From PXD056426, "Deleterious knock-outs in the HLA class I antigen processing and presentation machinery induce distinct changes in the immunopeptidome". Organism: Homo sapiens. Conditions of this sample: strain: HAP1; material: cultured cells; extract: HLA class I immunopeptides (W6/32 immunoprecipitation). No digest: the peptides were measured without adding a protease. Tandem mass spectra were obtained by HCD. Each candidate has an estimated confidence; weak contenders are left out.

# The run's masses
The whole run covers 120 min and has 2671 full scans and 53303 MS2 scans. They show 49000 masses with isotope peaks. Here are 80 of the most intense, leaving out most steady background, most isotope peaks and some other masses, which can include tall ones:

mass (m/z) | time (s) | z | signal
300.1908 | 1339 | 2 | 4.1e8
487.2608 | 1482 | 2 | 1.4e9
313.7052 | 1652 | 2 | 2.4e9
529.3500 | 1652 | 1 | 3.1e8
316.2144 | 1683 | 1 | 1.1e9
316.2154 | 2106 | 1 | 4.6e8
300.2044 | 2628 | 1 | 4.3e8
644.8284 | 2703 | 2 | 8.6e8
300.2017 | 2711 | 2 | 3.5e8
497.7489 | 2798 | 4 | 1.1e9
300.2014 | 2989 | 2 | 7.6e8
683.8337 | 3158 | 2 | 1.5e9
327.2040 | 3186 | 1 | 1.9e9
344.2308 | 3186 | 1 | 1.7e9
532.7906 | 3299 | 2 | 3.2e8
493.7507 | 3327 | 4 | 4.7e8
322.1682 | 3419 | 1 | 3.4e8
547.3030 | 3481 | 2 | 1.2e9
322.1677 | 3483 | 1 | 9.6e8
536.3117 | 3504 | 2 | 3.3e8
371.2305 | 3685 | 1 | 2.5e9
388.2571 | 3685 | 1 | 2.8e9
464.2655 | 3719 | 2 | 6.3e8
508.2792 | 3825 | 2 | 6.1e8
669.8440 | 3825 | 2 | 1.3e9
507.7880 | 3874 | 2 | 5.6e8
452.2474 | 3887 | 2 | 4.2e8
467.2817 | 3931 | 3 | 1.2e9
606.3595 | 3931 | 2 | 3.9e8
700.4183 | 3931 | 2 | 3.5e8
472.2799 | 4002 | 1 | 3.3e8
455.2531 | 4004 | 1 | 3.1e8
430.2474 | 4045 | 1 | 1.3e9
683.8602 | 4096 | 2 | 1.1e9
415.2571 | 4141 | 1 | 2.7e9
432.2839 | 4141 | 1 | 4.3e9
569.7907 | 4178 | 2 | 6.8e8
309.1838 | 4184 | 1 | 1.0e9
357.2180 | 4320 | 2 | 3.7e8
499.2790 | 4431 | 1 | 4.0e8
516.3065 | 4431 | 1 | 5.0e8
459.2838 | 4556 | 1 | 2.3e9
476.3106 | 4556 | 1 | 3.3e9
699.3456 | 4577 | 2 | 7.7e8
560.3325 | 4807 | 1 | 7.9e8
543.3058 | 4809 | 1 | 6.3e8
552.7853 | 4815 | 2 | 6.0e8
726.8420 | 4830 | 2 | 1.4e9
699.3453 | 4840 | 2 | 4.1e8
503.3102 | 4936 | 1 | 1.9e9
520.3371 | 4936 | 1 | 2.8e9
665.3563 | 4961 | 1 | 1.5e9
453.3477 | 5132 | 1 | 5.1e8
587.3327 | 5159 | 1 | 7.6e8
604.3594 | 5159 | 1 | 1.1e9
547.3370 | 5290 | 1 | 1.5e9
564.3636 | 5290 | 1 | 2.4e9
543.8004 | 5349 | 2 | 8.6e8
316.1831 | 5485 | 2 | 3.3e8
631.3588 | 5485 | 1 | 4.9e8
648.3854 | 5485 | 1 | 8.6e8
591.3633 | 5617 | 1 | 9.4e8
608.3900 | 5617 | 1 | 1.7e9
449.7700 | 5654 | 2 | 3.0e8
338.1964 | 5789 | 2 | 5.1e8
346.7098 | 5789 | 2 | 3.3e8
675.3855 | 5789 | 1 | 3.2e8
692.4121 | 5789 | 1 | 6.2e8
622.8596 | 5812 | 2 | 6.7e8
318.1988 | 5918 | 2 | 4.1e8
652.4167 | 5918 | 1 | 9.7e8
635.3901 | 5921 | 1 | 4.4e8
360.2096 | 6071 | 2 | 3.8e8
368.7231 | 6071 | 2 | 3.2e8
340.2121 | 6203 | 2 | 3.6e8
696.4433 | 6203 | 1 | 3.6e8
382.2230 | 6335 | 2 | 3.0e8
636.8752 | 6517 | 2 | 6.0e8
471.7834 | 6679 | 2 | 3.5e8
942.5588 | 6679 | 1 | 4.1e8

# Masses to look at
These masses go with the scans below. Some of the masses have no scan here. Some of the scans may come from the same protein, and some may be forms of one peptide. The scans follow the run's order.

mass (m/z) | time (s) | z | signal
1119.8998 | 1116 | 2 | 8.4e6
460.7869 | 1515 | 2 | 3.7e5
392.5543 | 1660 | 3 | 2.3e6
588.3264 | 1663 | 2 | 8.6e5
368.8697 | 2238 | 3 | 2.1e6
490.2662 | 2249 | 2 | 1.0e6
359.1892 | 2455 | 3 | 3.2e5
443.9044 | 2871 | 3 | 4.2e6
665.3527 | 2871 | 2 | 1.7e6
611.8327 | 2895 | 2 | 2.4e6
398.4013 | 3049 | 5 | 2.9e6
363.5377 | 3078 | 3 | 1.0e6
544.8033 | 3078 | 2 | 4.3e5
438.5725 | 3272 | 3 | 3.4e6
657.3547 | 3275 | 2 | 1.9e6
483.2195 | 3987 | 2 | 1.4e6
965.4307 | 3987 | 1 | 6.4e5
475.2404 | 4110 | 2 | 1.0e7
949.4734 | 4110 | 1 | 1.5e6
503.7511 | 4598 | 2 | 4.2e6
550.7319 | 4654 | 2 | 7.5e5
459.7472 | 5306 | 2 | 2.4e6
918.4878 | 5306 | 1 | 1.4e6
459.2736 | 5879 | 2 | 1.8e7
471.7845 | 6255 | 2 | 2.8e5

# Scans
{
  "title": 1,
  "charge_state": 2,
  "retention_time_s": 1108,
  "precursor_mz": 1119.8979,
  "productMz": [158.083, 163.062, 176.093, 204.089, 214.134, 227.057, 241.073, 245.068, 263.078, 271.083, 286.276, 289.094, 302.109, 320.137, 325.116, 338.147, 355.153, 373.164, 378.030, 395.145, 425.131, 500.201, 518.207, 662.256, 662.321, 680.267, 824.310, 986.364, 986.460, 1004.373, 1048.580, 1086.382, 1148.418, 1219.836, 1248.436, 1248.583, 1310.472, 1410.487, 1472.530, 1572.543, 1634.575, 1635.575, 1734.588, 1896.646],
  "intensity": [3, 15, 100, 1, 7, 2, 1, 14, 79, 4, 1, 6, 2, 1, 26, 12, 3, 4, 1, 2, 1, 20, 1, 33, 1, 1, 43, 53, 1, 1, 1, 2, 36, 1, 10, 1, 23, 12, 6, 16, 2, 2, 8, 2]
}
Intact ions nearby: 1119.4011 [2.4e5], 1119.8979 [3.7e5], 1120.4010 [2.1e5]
Call: no confident match

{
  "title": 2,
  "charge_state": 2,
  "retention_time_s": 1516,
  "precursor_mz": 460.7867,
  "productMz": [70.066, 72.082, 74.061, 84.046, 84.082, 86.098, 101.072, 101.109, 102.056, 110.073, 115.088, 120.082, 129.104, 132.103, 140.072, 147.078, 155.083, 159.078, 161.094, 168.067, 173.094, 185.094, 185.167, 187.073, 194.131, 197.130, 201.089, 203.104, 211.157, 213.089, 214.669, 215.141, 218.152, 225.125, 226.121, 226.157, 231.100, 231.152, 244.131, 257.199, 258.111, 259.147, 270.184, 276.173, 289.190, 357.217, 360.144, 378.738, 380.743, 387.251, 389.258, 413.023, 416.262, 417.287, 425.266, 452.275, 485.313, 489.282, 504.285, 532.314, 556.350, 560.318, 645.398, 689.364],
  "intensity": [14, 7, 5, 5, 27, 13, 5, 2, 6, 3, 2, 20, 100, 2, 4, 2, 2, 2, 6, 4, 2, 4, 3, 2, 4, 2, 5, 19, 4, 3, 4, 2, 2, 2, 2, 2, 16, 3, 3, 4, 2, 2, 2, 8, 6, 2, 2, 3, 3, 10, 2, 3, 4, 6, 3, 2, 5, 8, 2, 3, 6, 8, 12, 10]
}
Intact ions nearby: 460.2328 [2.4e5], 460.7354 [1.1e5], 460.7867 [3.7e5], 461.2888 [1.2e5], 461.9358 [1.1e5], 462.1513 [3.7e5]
Call: KFLDKAKA (99%)
Protein: Nucleolar GTP-binding protein 2 (GNL2, Q13823)
Fragment assignments: {"Imm-K-17": 84.082, "Imm-L/I": 86.098, "a_1": 101.109, "Imm-F": 120.082, "y_2": 218.152, "b_4-17(2+)": 244.131, "b_2-17": 259.147, "b_2": 276.173, "y_3": 289.190, "internal LDK": 357.217, "b_3": 389.258, "b_7(2+)": 416.262, "y_4": 417.287, "parent-17(2+)": 452.275, "b_4": 504.285, "y_5": 532.314, "y_6": 645.398}

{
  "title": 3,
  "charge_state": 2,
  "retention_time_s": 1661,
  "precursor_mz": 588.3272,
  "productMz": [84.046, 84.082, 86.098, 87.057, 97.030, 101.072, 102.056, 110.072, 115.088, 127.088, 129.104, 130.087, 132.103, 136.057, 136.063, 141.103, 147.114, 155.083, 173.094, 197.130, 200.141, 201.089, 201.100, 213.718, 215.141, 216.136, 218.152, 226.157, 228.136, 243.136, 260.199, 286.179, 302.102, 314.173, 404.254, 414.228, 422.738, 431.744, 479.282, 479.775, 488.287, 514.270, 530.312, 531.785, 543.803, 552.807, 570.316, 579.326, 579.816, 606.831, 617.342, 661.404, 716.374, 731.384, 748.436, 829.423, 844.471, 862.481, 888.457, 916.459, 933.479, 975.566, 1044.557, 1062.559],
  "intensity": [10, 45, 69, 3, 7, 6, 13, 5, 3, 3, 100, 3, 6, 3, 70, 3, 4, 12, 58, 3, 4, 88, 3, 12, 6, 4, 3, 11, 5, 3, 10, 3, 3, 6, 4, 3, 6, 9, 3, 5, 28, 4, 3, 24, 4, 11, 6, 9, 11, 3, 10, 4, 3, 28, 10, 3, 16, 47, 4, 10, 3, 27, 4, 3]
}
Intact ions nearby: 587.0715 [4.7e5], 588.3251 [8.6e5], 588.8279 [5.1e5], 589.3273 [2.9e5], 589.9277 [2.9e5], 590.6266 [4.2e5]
Call: AEINSRTGSKL (99%)
Protein: Ankyrin repeat and KH domain-containing protein 1 (ANKHD1, Q8IWZ3) (or a close relative)
Fragment assignments: {"Imm-E-18": 84.046, "Imm-K-17": 84.082, "Imm-L/I": 86.098, "Imm-N": 87.057, "Imm-E": 102.056, "y_1": 132.103, "a_2": 173.094, "internal IN-28": 200.141, "b_2": 201.089, "internal EI-28": 215.141, "internal SK": 216.136, "internal IN": 228.136, "internal EI": 243.136, "y_2": 260.199, "a_3": 286.179, "b_3": 314.173, "y_4": 404.254, "y_8-18(2+)": 422.738, "y_8(2+)": 431.744, "y_9-18(2+)": 479.282, "y_9-17(2+)": 479.775, "y_9(2+)": 488.287, "b_10-17(2+)": 514.270, "y_10-18(2+)": 543.803, "y_10(2+)": 552.807, "parent-18(2+)": 579.326, "parent-17(2+)": 579.816, "y_6": 661.404, "y_7": 748.436, "b_8": 829.423, "y_8-18": 844.471, "y_8": 862.481, "a_9": 888.457, "b_9": 916.459, "y_9": 975.566, "b_10": 1044.557}

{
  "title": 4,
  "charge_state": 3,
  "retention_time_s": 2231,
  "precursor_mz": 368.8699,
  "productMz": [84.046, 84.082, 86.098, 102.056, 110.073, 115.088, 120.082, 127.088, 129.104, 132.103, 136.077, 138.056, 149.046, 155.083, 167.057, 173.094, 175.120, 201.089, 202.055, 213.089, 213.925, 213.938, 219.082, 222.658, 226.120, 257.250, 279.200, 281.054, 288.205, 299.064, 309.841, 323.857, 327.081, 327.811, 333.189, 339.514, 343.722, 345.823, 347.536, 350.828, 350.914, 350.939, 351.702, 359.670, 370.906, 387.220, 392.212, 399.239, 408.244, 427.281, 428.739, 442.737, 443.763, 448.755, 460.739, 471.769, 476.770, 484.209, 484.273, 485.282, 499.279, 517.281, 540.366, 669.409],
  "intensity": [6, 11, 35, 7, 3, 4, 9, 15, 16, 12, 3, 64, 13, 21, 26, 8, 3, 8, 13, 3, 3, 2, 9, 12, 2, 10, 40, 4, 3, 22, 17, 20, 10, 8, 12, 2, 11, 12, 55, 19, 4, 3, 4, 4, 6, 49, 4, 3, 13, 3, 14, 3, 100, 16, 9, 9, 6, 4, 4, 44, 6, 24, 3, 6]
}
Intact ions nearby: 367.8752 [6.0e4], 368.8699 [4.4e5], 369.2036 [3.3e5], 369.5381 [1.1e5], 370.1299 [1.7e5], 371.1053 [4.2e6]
Call: AM(ox)AEEIRRL (99%)
Protein: Mitofusin-2 (MFN2, O95140)
Fragment assignments: {"Imm-E-18": 84.046, "Imm-L/I": 86.098, "Imm-E": 102.056, "y_1": 132.103, "b_2-64": 155.083, "b_2": 219.082, "y_3(2+)": 222.658, "b_3-64": 226.120, "y_4(2+)": 279.200, "y_2": 288.205, "y_5(2+)": 343.722, "parent-64(3+)": 347.536, "y_6-18(2+)": 399.239, "y_6(2+)": 408.244, "y_3-17": 427.281, "y_7(2+)": 443.763, "b_5-64": 484.209, "y_8-64(2+)": 485.282, "y_8(2+)": 517.281, "y_4-17": 540.366, "y_5-17": 669.409}

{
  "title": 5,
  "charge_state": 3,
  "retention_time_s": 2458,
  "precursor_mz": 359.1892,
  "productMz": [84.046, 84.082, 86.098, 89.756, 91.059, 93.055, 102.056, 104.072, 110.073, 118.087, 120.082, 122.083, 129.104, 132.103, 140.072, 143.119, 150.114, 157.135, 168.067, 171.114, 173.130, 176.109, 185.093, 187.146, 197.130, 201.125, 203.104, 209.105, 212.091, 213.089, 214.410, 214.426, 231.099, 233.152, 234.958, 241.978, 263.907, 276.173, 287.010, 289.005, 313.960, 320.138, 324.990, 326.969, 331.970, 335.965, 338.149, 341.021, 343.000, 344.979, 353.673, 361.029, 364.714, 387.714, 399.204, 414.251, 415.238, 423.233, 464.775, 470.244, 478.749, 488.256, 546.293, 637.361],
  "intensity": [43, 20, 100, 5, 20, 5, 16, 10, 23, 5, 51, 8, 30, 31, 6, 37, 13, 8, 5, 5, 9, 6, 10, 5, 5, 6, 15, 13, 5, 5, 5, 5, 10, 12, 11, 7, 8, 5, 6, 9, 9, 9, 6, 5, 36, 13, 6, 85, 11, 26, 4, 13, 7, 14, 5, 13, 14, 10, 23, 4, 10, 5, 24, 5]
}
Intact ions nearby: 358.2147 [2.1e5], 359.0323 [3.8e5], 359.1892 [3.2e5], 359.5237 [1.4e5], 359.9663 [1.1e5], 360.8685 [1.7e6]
Call: TEAHFKETL (99%)
Protein: G2/mitotic-specific cyclin-B3 (CCNB3, Q8WWL7)
Fragment assignments: {"Imm-E-18": 84.046, "Imm-K-17": 84.082, "Imm-L/I": 86.098, "Imm-E": 102.056, "Imm-H": 110.073, "Imm-F": 120.082, "y_1": 132.103, "a_2": 203.104, "b_2-18": 213.089, "b_2": 231.099, "y_2": 233.152, "internal EAH-18": 320.138, "internal EAH": 338.149, "y_6(2+)": 387.714, "y_7(2+)": 423.233, "y_8-18(2+)": 478.749, "y_5": 637.361}

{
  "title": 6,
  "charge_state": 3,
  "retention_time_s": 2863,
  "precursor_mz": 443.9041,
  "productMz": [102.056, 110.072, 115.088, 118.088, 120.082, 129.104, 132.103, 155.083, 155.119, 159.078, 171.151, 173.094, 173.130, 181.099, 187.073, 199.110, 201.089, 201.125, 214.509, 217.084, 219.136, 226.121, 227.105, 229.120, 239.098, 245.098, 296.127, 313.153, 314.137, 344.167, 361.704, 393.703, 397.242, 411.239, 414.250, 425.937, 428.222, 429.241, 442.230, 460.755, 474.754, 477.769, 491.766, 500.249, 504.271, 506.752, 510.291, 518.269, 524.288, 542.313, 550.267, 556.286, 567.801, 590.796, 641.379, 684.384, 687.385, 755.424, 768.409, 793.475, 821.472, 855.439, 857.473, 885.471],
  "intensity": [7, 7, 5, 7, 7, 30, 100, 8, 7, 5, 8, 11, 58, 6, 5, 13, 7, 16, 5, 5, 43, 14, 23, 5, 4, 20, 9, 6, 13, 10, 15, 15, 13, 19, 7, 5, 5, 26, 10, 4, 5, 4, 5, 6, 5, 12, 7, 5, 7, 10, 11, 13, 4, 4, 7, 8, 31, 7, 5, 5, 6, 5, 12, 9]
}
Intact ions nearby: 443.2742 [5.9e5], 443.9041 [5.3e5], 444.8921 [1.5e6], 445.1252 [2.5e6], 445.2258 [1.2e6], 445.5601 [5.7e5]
Call: REKQPM(ox)VPESL (99%)
Protein: DNA replication licensing factor MCM7 (MCM7, P33993)
Fragment assignments: {"Imm-E": 102.056, "y_1": 132.103, "y_2-18": 201.125, "y_2": 219.136, "internal PES-18": 296.127, "internal PES": 314.137, "internal PM(ox)V": 344.167, "b_6(2+)": 393.703, "b_3": 414.250, "b_8(2+)": 491.766, "b_4": 542.313, "b_9(2+)": 556.286, "b_10-18(2+)": 590.796, "b_7-64": 821.472, "a_7": 857.473, "b_7": 885.471}

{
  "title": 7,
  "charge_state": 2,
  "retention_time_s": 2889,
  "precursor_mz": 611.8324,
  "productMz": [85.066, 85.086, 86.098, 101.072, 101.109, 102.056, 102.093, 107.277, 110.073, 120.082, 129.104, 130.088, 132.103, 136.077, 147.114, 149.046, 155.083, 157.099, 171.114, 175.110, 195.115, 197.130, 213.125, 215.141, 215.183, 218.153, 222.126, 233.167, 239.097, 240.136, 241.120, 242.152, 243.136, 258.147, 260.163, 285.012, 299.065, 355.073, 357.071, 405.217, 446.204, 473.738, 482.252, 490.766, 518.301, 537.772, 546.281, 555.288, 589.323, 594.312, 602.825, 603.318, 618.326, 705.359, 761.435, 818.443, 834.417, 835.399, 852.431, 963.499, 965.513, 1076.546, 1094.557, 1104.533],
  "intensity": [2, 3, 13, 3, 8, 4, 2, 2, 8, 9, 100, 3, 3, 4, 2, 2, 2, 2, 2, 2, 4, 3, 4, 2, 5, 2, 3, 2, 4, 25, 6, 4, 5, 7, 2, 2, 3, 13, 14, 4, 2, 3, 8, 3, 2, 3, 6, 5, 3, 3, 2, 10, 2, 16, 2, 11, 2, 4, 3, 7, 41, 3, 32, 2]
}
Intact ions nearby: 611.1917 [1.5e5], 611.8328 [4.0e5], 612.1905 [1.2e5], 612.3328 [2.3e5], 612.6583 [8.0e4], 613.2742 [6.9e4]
Call: KEFLSRSDQL (99%)
Protein: Protein transport protein Sec31A (SEC31A, O94979)
Fragment assignments: {"Imm-L/I": 86.098, "Imm-Q": 101.072, "a_1": 101.109, "Imm-E": 102.056, "Imm-F": 120.082, "y_1": 132.103, "b_2-18": 240.136, "b_2-17": 241.120, "y_2-18": 242.152, "y_2-17": 243.136, "b_2": 258.147, "y_2": 260.163, "b_3": 405.217, "internal SRSD": 446.204, "b_8-17(2+)": 473.738, "b_8(2+)": 482.252, "b_4": 518.301, "b_9-17(2+)": 537.772, "b_9(2+)": 546.281, "parent-18(2+)": 602.825, "parent-17(2+)": 603.318, "y_5": 618.326, "y_6": 705.359, "b_6": 761.435, "y_7": 818.443, "b_8": 963.499, "y_8": 965.513, "y_9-18": 1076.546, "y_9": 1094.557}

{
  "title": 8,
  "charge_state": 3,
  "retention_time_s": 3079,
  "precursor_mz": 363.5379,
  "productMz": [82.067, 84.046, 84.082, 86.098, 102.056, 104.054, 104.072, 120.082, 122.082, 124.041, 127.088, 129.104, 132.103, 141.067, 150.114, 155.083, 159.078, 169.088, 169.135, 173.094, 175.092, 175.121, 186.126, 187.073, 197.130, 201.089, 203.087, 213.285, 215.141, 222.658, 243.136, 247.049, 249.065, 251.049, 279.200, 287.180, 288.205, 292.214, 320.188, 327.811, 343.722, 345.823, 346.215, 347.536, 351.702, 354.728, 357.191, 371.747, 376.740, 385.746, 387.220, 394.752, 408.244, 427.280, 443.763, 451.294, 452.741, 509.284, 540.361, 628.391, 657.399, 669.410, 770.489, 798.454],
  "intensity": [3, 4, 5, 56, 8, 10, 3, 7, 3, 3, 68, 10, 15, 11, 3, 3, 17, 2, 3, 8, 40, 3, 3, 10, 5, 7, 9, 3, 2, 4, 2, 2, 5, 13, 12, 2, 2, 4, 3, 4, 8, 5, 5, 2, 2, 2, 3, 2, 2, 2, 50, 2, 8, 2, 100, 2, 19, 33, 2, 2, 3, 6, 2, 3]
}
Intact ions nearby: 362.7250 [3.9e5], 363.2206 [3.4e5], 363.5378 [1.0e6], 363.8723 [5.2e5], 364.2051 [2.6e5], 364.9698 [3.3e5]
Compared with scan 4, this peptide measures about 16.00 Da lighter. Recurring here: scan 4's y_1, y_2, y_3(2+), y_4(2+), y_5(2+), y_6(2+) and y_7(2+). Moved by the same mass, divided by the ion's charge: that scan's b_2 to 203.087, y_8(2+) to 509.284.
Call: AMAEEIRRL (99%)
Protein: Mitofusin-2 (MFN2, O95140)
Fragment assignments: {"Imm-E-18": 84.046, "Imm-L/I": 86.098, "Imm-E": 102.056, "Imm-M": 104.054, "y_1": 132.103, "internal AE-28": 173.094, "a_2": 175.092, "internal AE": 201.089, "b_2": 203.087, "internal EI-28": 215.141, "y_3(2+)": 222.658, "internal EI": 243.136, "y_4(2+)": 279.200, "y_2": 288.205, "y_5(2+)": 343.722, "y_6(2+)": 408.244, "y_3-17": 427.280, "y_7(2+)": 443.763, "y_8(2+)": 509.284, "y_4-17": 540.361, "y_5-17": 669.410, "y_6-17": 798.454}

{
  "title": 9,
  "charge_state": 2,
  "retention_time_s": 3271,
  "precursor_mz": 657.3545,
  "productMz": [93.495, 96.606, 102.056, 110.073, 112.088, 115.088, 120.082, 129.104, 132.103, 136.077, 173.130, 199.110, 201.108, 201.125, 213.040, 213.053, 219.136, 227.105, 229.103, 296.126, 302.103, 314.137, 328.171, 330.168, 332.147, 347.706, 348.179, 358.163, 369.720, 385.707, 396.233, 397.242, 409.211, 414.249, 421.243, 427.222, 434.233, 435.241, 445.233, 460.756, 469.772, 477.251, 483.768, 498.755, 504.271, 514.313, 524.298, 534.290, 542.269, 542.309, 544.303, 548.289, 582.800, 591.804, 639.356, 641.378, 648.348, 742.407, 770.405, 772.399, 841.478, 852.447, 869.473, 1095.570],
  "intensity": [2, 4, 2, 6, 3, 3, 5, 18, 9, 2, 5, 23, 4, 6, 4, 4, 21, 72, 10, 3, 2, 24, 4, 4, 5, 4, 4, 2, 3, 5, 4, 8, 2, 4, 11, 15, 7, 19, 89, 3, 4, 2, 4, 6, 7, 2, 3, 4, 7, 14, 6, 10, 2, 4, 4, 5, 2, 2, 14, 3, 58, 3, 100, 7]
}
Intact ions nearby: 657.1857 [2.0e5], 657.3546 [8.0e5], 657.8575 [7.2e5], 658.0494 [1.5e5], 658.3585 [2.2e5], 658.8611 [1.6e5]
Compared with scan 6, this peptide measures about 16.00 Da lighter. Shared peaks include scan 6's b_3, b_4, y_1 and y_2. Moved by the same mass, divided by the ion's charge: scan 6's b_6(2+) to 385.707, b_7 to 869.473, b_8(2+) to 483.768, b_9(2+) to 548.289.
Call: REKQPMVPESL (99%)
Protein: DNA replication licensing factor MCM7 (MCM7, P33993)
Fragment assignments: {"Imm-E": 102.056, "Imm-R-17": 112.088, "y_1": 132.103, "internal PE-28": 199.110, "internal PM-28": 201.108, "y_2-18": 201.125, "y_2": 219.136, "internal PE": 227.105, "internal PM": 229.103, "internal PES-18": 296.126, "internal PES": 314.137, "internal PMV": 328.171, "y_3-18": 330.168, "y_3": 348.179, "b_6(2+)": 385.707, "b_3": 414.249, "y_4-18": 427.222, "b_7(2+)": 435.241, "y_4": 445.233, "b_8(2+)": 483.768, "a_4": 514.313, "b_4-18": 524.298, "b_4": 542.309, "y_5": 544.303, "b_9(2+)": 548.289, "b_10-18(2+)": 582.800, "b_10(2+)": 591.804, "parent-18(2+)": 648.348, "a_6": 742.407, "b_6": 770.405, "y_7": 772.399, "a_7": 841.478, "b_7-17": 852.447, "b_7": 869.473, "b_9": 1095.570}

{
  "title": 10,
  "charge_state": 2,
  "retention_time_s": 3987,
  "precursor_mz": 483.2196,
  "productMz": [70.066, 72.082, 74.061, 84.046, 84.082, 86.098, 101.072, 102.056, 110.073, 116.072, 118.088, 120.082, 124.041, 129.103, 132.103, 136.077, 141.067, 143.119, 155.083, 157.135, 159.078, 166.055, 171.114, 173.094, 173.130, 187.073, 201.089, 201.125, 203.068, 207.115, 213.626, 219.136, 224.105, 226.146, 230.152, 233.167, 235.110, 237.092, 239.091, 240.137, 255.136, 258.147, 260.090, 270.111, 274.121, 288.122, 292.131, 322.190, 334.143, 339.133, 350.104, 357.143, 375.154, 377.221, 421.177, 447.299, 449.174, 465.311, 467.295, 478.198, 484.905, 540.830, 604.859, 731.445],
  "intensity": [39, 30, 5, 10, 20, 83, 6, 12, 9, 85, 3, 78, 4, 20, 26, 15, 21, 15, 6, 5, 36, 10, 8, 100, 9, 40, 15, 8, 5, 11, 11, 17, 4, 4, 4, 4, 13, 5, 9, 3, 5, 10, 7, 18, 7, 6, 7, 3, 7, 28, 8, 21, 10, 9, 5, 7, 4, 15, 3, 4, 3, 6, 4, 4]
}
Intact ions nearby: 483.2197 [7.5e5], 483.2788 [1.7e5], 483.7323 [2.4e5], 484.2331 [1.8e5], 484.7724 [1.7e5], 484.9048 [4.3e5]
Call: GEFSGISDGP (99%)
Protein: Poly(A)-specific ribonuclease PARN (PARN, O95453)
Fragment assignments: {"Imm-P": 70.066, "Imm-E-18": 84.046, "Imm-L/I": 86.098, "Imm-E": 102.056, "y_1": 116.072, "Imm-F": 120.082, "internal GI-28": 143.119, "y_2-18": 155.083, "a_2": 159.078, "internal GI": 171.114, "y_2": 173.094, "internal IS-28": 173.130, "b_2": 187.073, "internal IS": 201.125, "internal SD": 203.068, "internal FS-28": 207.115, "internal FS": 235.110, "internal SGI-18": 240.137, "internal SGI": 258.147, "internal SDG": 260.090, "y_3-18": 270.111, "internal FSG-18": 274.121, "y_3": 288.122, "internal FSG": 292.131, "b_3": 334.143, "y_4-18": 357.143, "y_4": 375.154, "b_4": 421.177, "b_5": 478.198}

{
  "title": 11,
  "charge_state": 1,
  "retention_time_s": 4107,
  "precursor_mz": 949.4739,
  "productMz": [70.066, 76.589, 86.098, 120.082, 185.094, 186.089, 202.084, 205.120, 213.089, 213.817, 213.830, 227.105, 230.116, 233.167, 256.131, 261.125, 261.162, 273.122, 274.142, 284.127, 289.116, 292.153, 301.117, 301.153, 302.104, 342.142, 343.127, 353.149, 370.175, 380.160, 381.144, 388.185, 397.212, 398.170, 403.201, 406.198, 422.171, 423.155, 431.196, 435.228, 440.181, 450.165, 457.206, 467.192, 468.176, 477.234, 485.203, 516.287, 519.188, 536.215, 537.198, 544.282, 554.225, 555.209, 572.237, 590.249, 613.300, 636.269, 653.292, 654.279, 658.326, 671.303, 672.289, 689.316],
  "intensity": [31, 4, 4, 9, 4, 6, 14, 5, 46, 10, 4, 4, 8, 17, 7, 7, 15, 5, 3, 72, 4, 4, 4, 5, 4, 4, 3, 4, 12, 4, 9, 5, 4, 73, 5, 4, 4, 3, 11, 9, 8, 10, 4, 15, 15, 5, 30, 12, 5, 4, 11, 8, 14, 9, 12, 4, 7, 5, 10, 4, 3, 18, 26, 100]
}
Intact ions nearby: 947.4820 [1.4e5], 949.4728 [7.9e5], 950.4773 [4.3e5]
Call: FLPDANSSV (99%)
Protein: Paired amphipathic helix protein Sin3a (SIN3A, Q96ST3)
Fragment assignments: {"Imm-P": 70.066, "Imm-L/I": 86.098, "Imm-F": 120.082, "y_2": 205.120, "a_2": 233.167, "b_2": 261.162, "internal ANS": 273.122, "y_3-18": 274.142, "internal PDA": 284.127, "internal NSS": 289.116, "y_3": 292.153, "internal DAN": 301.117, "y_4-18": 388.185, "internal LPDA": 397.212, "internal PDAN": 398.170, "y_4": 406.198, "y_5": 477.234, "internal PDANS": 485.203, "a_5": 516.287, "b_5": 544.282, "internal PDANSS": 572.237, "b_6": 658.326, "y_7-18": 671.303, "y_7-17": 672.289, "y_7": 689.316}

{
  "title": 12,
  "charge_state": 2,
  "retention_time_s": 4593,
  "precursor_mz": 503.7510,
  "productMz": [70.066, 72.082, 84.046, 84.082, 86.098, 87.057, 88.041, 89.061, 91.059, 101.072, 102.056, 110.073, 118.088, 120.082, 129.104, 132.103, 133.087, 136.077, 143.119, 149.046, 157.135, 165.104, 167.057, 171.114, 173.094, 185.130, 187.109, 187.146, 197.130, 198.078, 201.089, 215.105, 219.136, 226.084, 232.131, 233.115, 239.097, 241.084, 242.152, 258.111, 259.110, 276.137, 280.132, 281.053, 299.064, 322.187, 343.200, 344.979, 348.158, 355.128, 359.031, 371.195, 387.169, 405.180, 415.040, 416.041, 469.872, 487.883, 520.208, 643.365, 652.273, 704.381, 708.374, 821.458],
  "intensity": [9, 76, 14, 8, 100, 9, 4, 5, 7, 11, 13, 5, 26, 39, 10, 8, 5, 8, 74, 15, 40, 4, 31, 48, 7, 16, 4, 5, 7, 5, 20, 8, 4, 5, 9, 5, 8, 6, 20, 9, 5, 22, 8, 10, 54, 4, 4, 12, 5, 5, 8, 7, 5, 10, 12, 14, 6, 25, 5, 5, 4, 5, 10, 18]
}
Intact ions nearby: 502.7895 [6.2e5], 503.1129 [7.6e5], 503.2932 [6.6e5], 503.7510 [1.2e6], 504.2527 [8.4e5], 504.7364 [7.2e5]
Call: GLAEFQENV (99%)
Protein: Kinetochore protein Spc25 (SPC25, Q9HBM1)
Fragment assignments: {"Imm-V": 72.082, "Imm-E-18": 84.046, "Imm-L/I": 86.098, "Imm-N": 87.057, "Imm-Q": 101.072, "Imm-E": 102.056, "y_1": 118.088, "Imm-F": 120.082, "a_2": 143.119, "internal LA-28": 157.135, "b_2": 171.114, "internal AE-28": 173.094, "internal LA": 185.130, "internal AE": 201.089, "y_2-17": 215.105, "y_2": 232.131, "b_3": 242.152, "internal QE": 258.111, "internal FQ": 276.137, "a_4": 343.200, "internal AEF": 348.158, "b_4": 371.195, "internal EFQ-18": 387.169, "internal EFQ": 405.180}

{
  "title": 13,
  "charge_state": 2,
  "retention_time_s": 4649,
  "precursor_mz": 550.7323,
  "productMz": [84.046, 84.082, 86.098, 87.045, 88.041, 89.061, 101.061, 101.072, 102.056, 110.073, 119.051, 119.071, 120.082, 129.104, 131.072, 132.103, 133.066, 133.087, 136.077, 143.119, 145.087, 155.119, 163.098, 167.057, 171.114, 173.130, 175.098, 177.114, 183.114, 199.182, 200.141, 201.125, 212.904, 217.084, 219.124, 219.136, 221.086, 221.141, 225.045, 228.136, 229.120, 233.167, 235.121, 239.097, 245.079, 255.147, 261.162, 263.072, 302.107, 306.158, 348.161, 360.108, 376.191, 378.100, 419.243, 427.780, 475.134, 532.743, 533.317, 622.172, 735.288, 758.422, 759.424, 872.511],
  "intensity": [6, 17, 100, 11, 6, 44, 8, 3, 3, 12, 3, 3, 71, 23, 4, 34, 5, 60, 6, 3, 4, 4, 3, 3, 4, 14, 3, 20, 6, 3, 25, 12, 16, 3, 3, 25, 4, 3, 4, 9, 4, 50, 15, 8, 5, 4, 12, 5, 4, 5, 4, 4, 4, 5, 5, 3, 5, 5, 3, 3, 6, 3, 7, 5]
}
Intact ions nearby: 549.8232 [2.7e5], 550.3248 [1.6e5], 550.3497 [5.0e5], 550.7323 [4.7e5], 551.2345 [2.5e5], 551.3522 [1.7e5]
Call: FLDEDDM(ox)SL (99%)
Protein: Ankyrin repeat and LEM domain-containing protein 2 (ANKLE2, Q86XL3)
Fragment assignments: {"Imm-E-18": 84.046, "Imm-L/I": 86.098, "Imm-D": 88.041, "Imm-E": 102.056, "Imm-F": 120.082, "y_1": 132.103, "y_2-18": 201.125, "internal DE-28": 217.084, "y_2": 219.136, "internal LD": 229.120, "a_2": 233.167, "internal DE": 245.079, "b_2": 261.162, "internal DM(ox)": 263.072, "y_3-18": 348.161, "internal DED": 360.108, "b_3": 376.191, "internal DDM(ox)": 378.100, "internal DEDD": 475.134, "b_6": 735.288}

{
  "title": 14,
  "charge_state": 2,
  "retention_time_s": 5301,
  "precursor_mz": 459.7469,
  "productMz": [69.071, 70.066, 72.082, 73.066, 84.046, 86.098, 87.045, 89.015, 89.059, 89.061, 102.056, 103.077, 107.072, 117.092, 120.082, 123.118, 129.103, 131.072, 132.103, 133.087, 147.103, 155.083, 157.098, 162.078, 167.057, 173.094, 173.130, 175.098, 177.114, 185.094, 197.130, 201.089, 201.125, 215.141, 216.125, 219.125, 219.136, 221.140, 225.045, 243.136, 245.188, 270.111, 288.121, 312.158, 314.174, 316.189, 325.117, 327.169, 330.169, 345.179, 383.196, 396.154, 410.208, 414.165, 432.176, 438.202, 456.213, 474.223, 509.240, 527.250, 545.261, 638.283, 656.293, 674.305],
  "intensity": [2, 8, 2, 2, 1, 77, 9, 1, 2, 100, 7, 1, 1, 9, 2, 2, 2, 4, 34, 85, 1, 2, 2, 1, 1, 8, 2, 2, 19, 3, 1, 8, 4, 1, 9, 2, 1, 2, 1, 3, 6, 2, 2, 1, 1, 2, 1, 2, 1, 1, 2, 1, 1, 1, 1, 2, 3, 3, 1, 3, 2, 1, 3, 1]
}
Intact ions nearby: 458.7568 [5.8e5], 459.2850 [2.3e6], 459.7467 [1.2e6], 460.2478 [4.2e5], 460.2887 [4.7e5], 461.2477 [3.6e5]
Call: AESGSLEIL (99%)
Protein: Protein fem-1 homolog A (FEM1A, Q9BSK4)
Fragment assignments: {"Imm-E-18": 84.046, "Imm-L/I": 86.098, "Imm-E": 102.056, "y_1": 132.103, "a_2": 173.094, "b_2": 201.089, "y_2": 245.188, "b_3-18": 270.111, "b_3": 288.121, "internal SLE-18": 312.158, "internal SLE": 330.169, "internal SGSL": 345.179, "b_5-18": 414.165, "b_5": 432.176, "b_6-18": 527.250, "b_6": 545.261, "b_7-18": 656.293, "b_7": 674.305}

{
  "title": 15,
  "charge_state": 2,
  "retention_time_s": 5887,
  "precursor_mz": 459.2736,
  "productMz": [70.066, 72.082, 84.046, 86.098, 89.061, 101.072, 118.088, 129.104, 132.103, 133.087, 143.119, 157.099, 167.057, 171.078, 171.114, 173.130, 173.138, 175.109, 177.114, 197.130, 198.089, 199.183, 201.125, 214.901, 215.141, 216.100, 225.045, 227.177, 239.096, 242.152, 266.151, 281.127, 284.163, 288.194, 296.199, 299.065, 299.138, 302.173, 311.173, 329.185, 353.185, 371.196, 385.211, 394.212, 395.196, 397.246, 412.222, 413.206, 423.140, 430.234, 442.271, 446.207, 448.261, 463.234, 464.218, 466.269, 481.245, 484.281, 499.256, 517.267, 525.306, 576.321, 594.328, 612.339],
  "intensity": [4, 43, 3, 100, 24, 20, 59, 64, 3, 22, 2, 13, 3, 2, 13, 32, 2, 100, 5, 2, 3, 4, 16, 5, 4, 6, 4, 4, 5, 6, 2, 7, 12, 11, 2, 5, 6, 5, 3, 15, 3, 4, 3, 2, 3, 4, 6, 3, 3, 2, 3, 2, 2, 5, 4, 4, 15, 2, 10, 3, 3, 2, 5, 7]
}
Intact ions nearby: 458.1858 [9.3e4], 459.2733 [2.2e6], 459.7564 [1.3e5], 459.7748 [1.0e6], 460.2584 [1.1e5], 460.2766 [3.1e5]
Call: none found

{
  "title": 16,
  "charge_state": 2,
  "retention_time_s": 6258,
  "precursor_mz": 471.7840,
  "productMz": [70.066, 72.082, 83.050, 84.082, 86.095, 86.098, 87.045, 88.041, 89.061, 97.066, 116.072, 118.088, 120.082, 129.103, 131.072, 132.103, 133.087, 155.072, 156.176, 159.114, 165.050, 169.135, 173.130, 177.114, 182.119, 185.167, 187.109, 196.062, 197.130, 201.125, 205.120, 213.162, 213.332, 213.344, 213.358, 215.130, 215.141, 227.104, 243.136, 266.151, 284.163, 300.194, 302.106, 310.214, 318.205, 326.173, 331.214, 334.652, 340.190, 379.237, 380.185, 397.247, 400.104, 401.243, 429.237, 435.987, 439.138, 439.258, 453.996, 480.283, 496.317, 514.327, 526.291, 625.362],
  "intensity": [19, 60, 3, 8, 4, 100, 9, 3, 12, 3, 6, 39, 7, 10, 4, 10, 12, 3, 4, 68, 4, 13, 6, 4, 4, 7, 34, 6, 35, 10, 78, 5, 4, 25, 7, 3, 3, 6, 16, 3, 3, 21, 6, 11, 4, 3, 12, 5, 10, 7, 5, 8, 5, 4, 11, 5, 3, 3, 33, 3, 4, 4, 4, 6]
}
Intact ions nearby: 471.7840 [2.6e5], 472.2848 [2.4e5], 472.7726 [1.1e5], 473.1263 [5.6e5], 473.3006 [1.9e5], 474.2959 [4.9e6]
Call: SVLEPVISV (99%)
Protein: Ras GTPase-activating protein nGAP (RASAL2, Q9UJF2)
Fragment assignments: {"Imm-P": 70.066, "Imm-V": 72.082, "Imm-L/I": 86.098, "y_1": 118.088, "a_2": 159.114, "internal PV-28": 169.135, "internal IS-28": 173.130, "internal VL-28": 185.167, "b_2": 187.109, "internal PV": 197.130, "internal IS": 201.125, "y_2": 205.120, "internal VL": 213.162, "internal LE-28": 215.141, "internal EP": 227.104, "internal LE": 243.136, "b_3": 300.194, "internal PVI": 310.214, "y_3": 318.205, "internal EPV": 326.173, "internal LEP": 340.190, "internal PVIS": 397.247, "a_4": 401.243, "b_4": 429.237, "internal VLEP": 439.258, "y_5-18": 496.317, "y_5": 514.327, "b_5": 526.291, "b_6": 625.362}

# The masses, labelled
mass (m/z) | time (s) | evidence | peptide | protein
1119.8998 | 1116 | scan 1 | not assigned | -
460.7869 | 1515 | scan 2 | KFLDKAKA | GNL2
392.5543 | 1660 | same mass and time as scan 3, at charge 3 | AEINSRTGSKL | ANKHD1 (or a close relative)
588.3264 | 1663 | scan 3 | AEINSRTGSKL | ANKHD1 (or a close relative)
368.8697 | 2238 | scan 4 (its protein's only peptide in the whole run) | AM(ox)AEEIRRL | MFN2 (rests on one peptide)
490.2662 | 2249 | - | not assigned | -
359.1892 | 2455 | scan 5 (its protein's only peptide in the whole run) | TEAHFKETL | CCNB3 (rests on one peptide)
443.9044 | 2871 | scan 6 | REKQPM(ox)VPESL | MCM7
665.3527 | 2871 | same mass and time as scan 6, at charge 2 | REKQPM(ox)VPESL | MCM7
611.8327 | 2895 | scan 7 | KEFLSRSDQL | SEC31A
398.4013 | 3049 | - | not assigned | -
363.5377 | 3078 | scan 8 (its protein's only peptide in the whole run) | AMAEEIRRL | MFN2 (rests on one peptide)
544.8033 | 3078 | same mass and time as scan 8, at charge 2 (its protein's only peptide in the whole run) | AMAEEIRRL | MFN2 (rests on one peptide)
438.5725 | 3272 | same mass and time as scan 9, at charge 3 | REKQPMVPESL | MCM7
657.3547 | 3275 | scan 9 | REKQPMVPESL | MCM7
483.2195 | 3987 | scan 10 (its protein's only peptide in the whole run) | GEFSGISDGP | PARN (rests on one peptide)
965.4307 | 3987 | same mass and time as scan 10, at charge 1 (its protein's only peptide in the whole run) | GEFSGISDGP | PARN (rests on one peptide)
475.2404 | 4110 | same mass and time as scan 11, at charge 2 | FLPDANSSV | SIN3A
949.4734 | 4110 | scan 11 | FLPDANSSV | SIN3A
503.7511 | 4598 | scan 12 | GLAEFQENV | SPC25
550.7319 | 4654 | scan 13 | FLDEDDM(ox)SL | ANKLE2
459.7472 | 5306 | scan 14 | AESGSLEIL | FEM1A
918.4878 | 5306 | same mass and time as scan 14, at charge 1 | AESGSLEIL | FEM1A
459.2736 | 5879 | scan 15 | not assigned | -
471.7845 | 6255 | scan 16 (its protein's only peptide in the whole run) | SVLEPVISV | RASAL2 (rests on one peptide)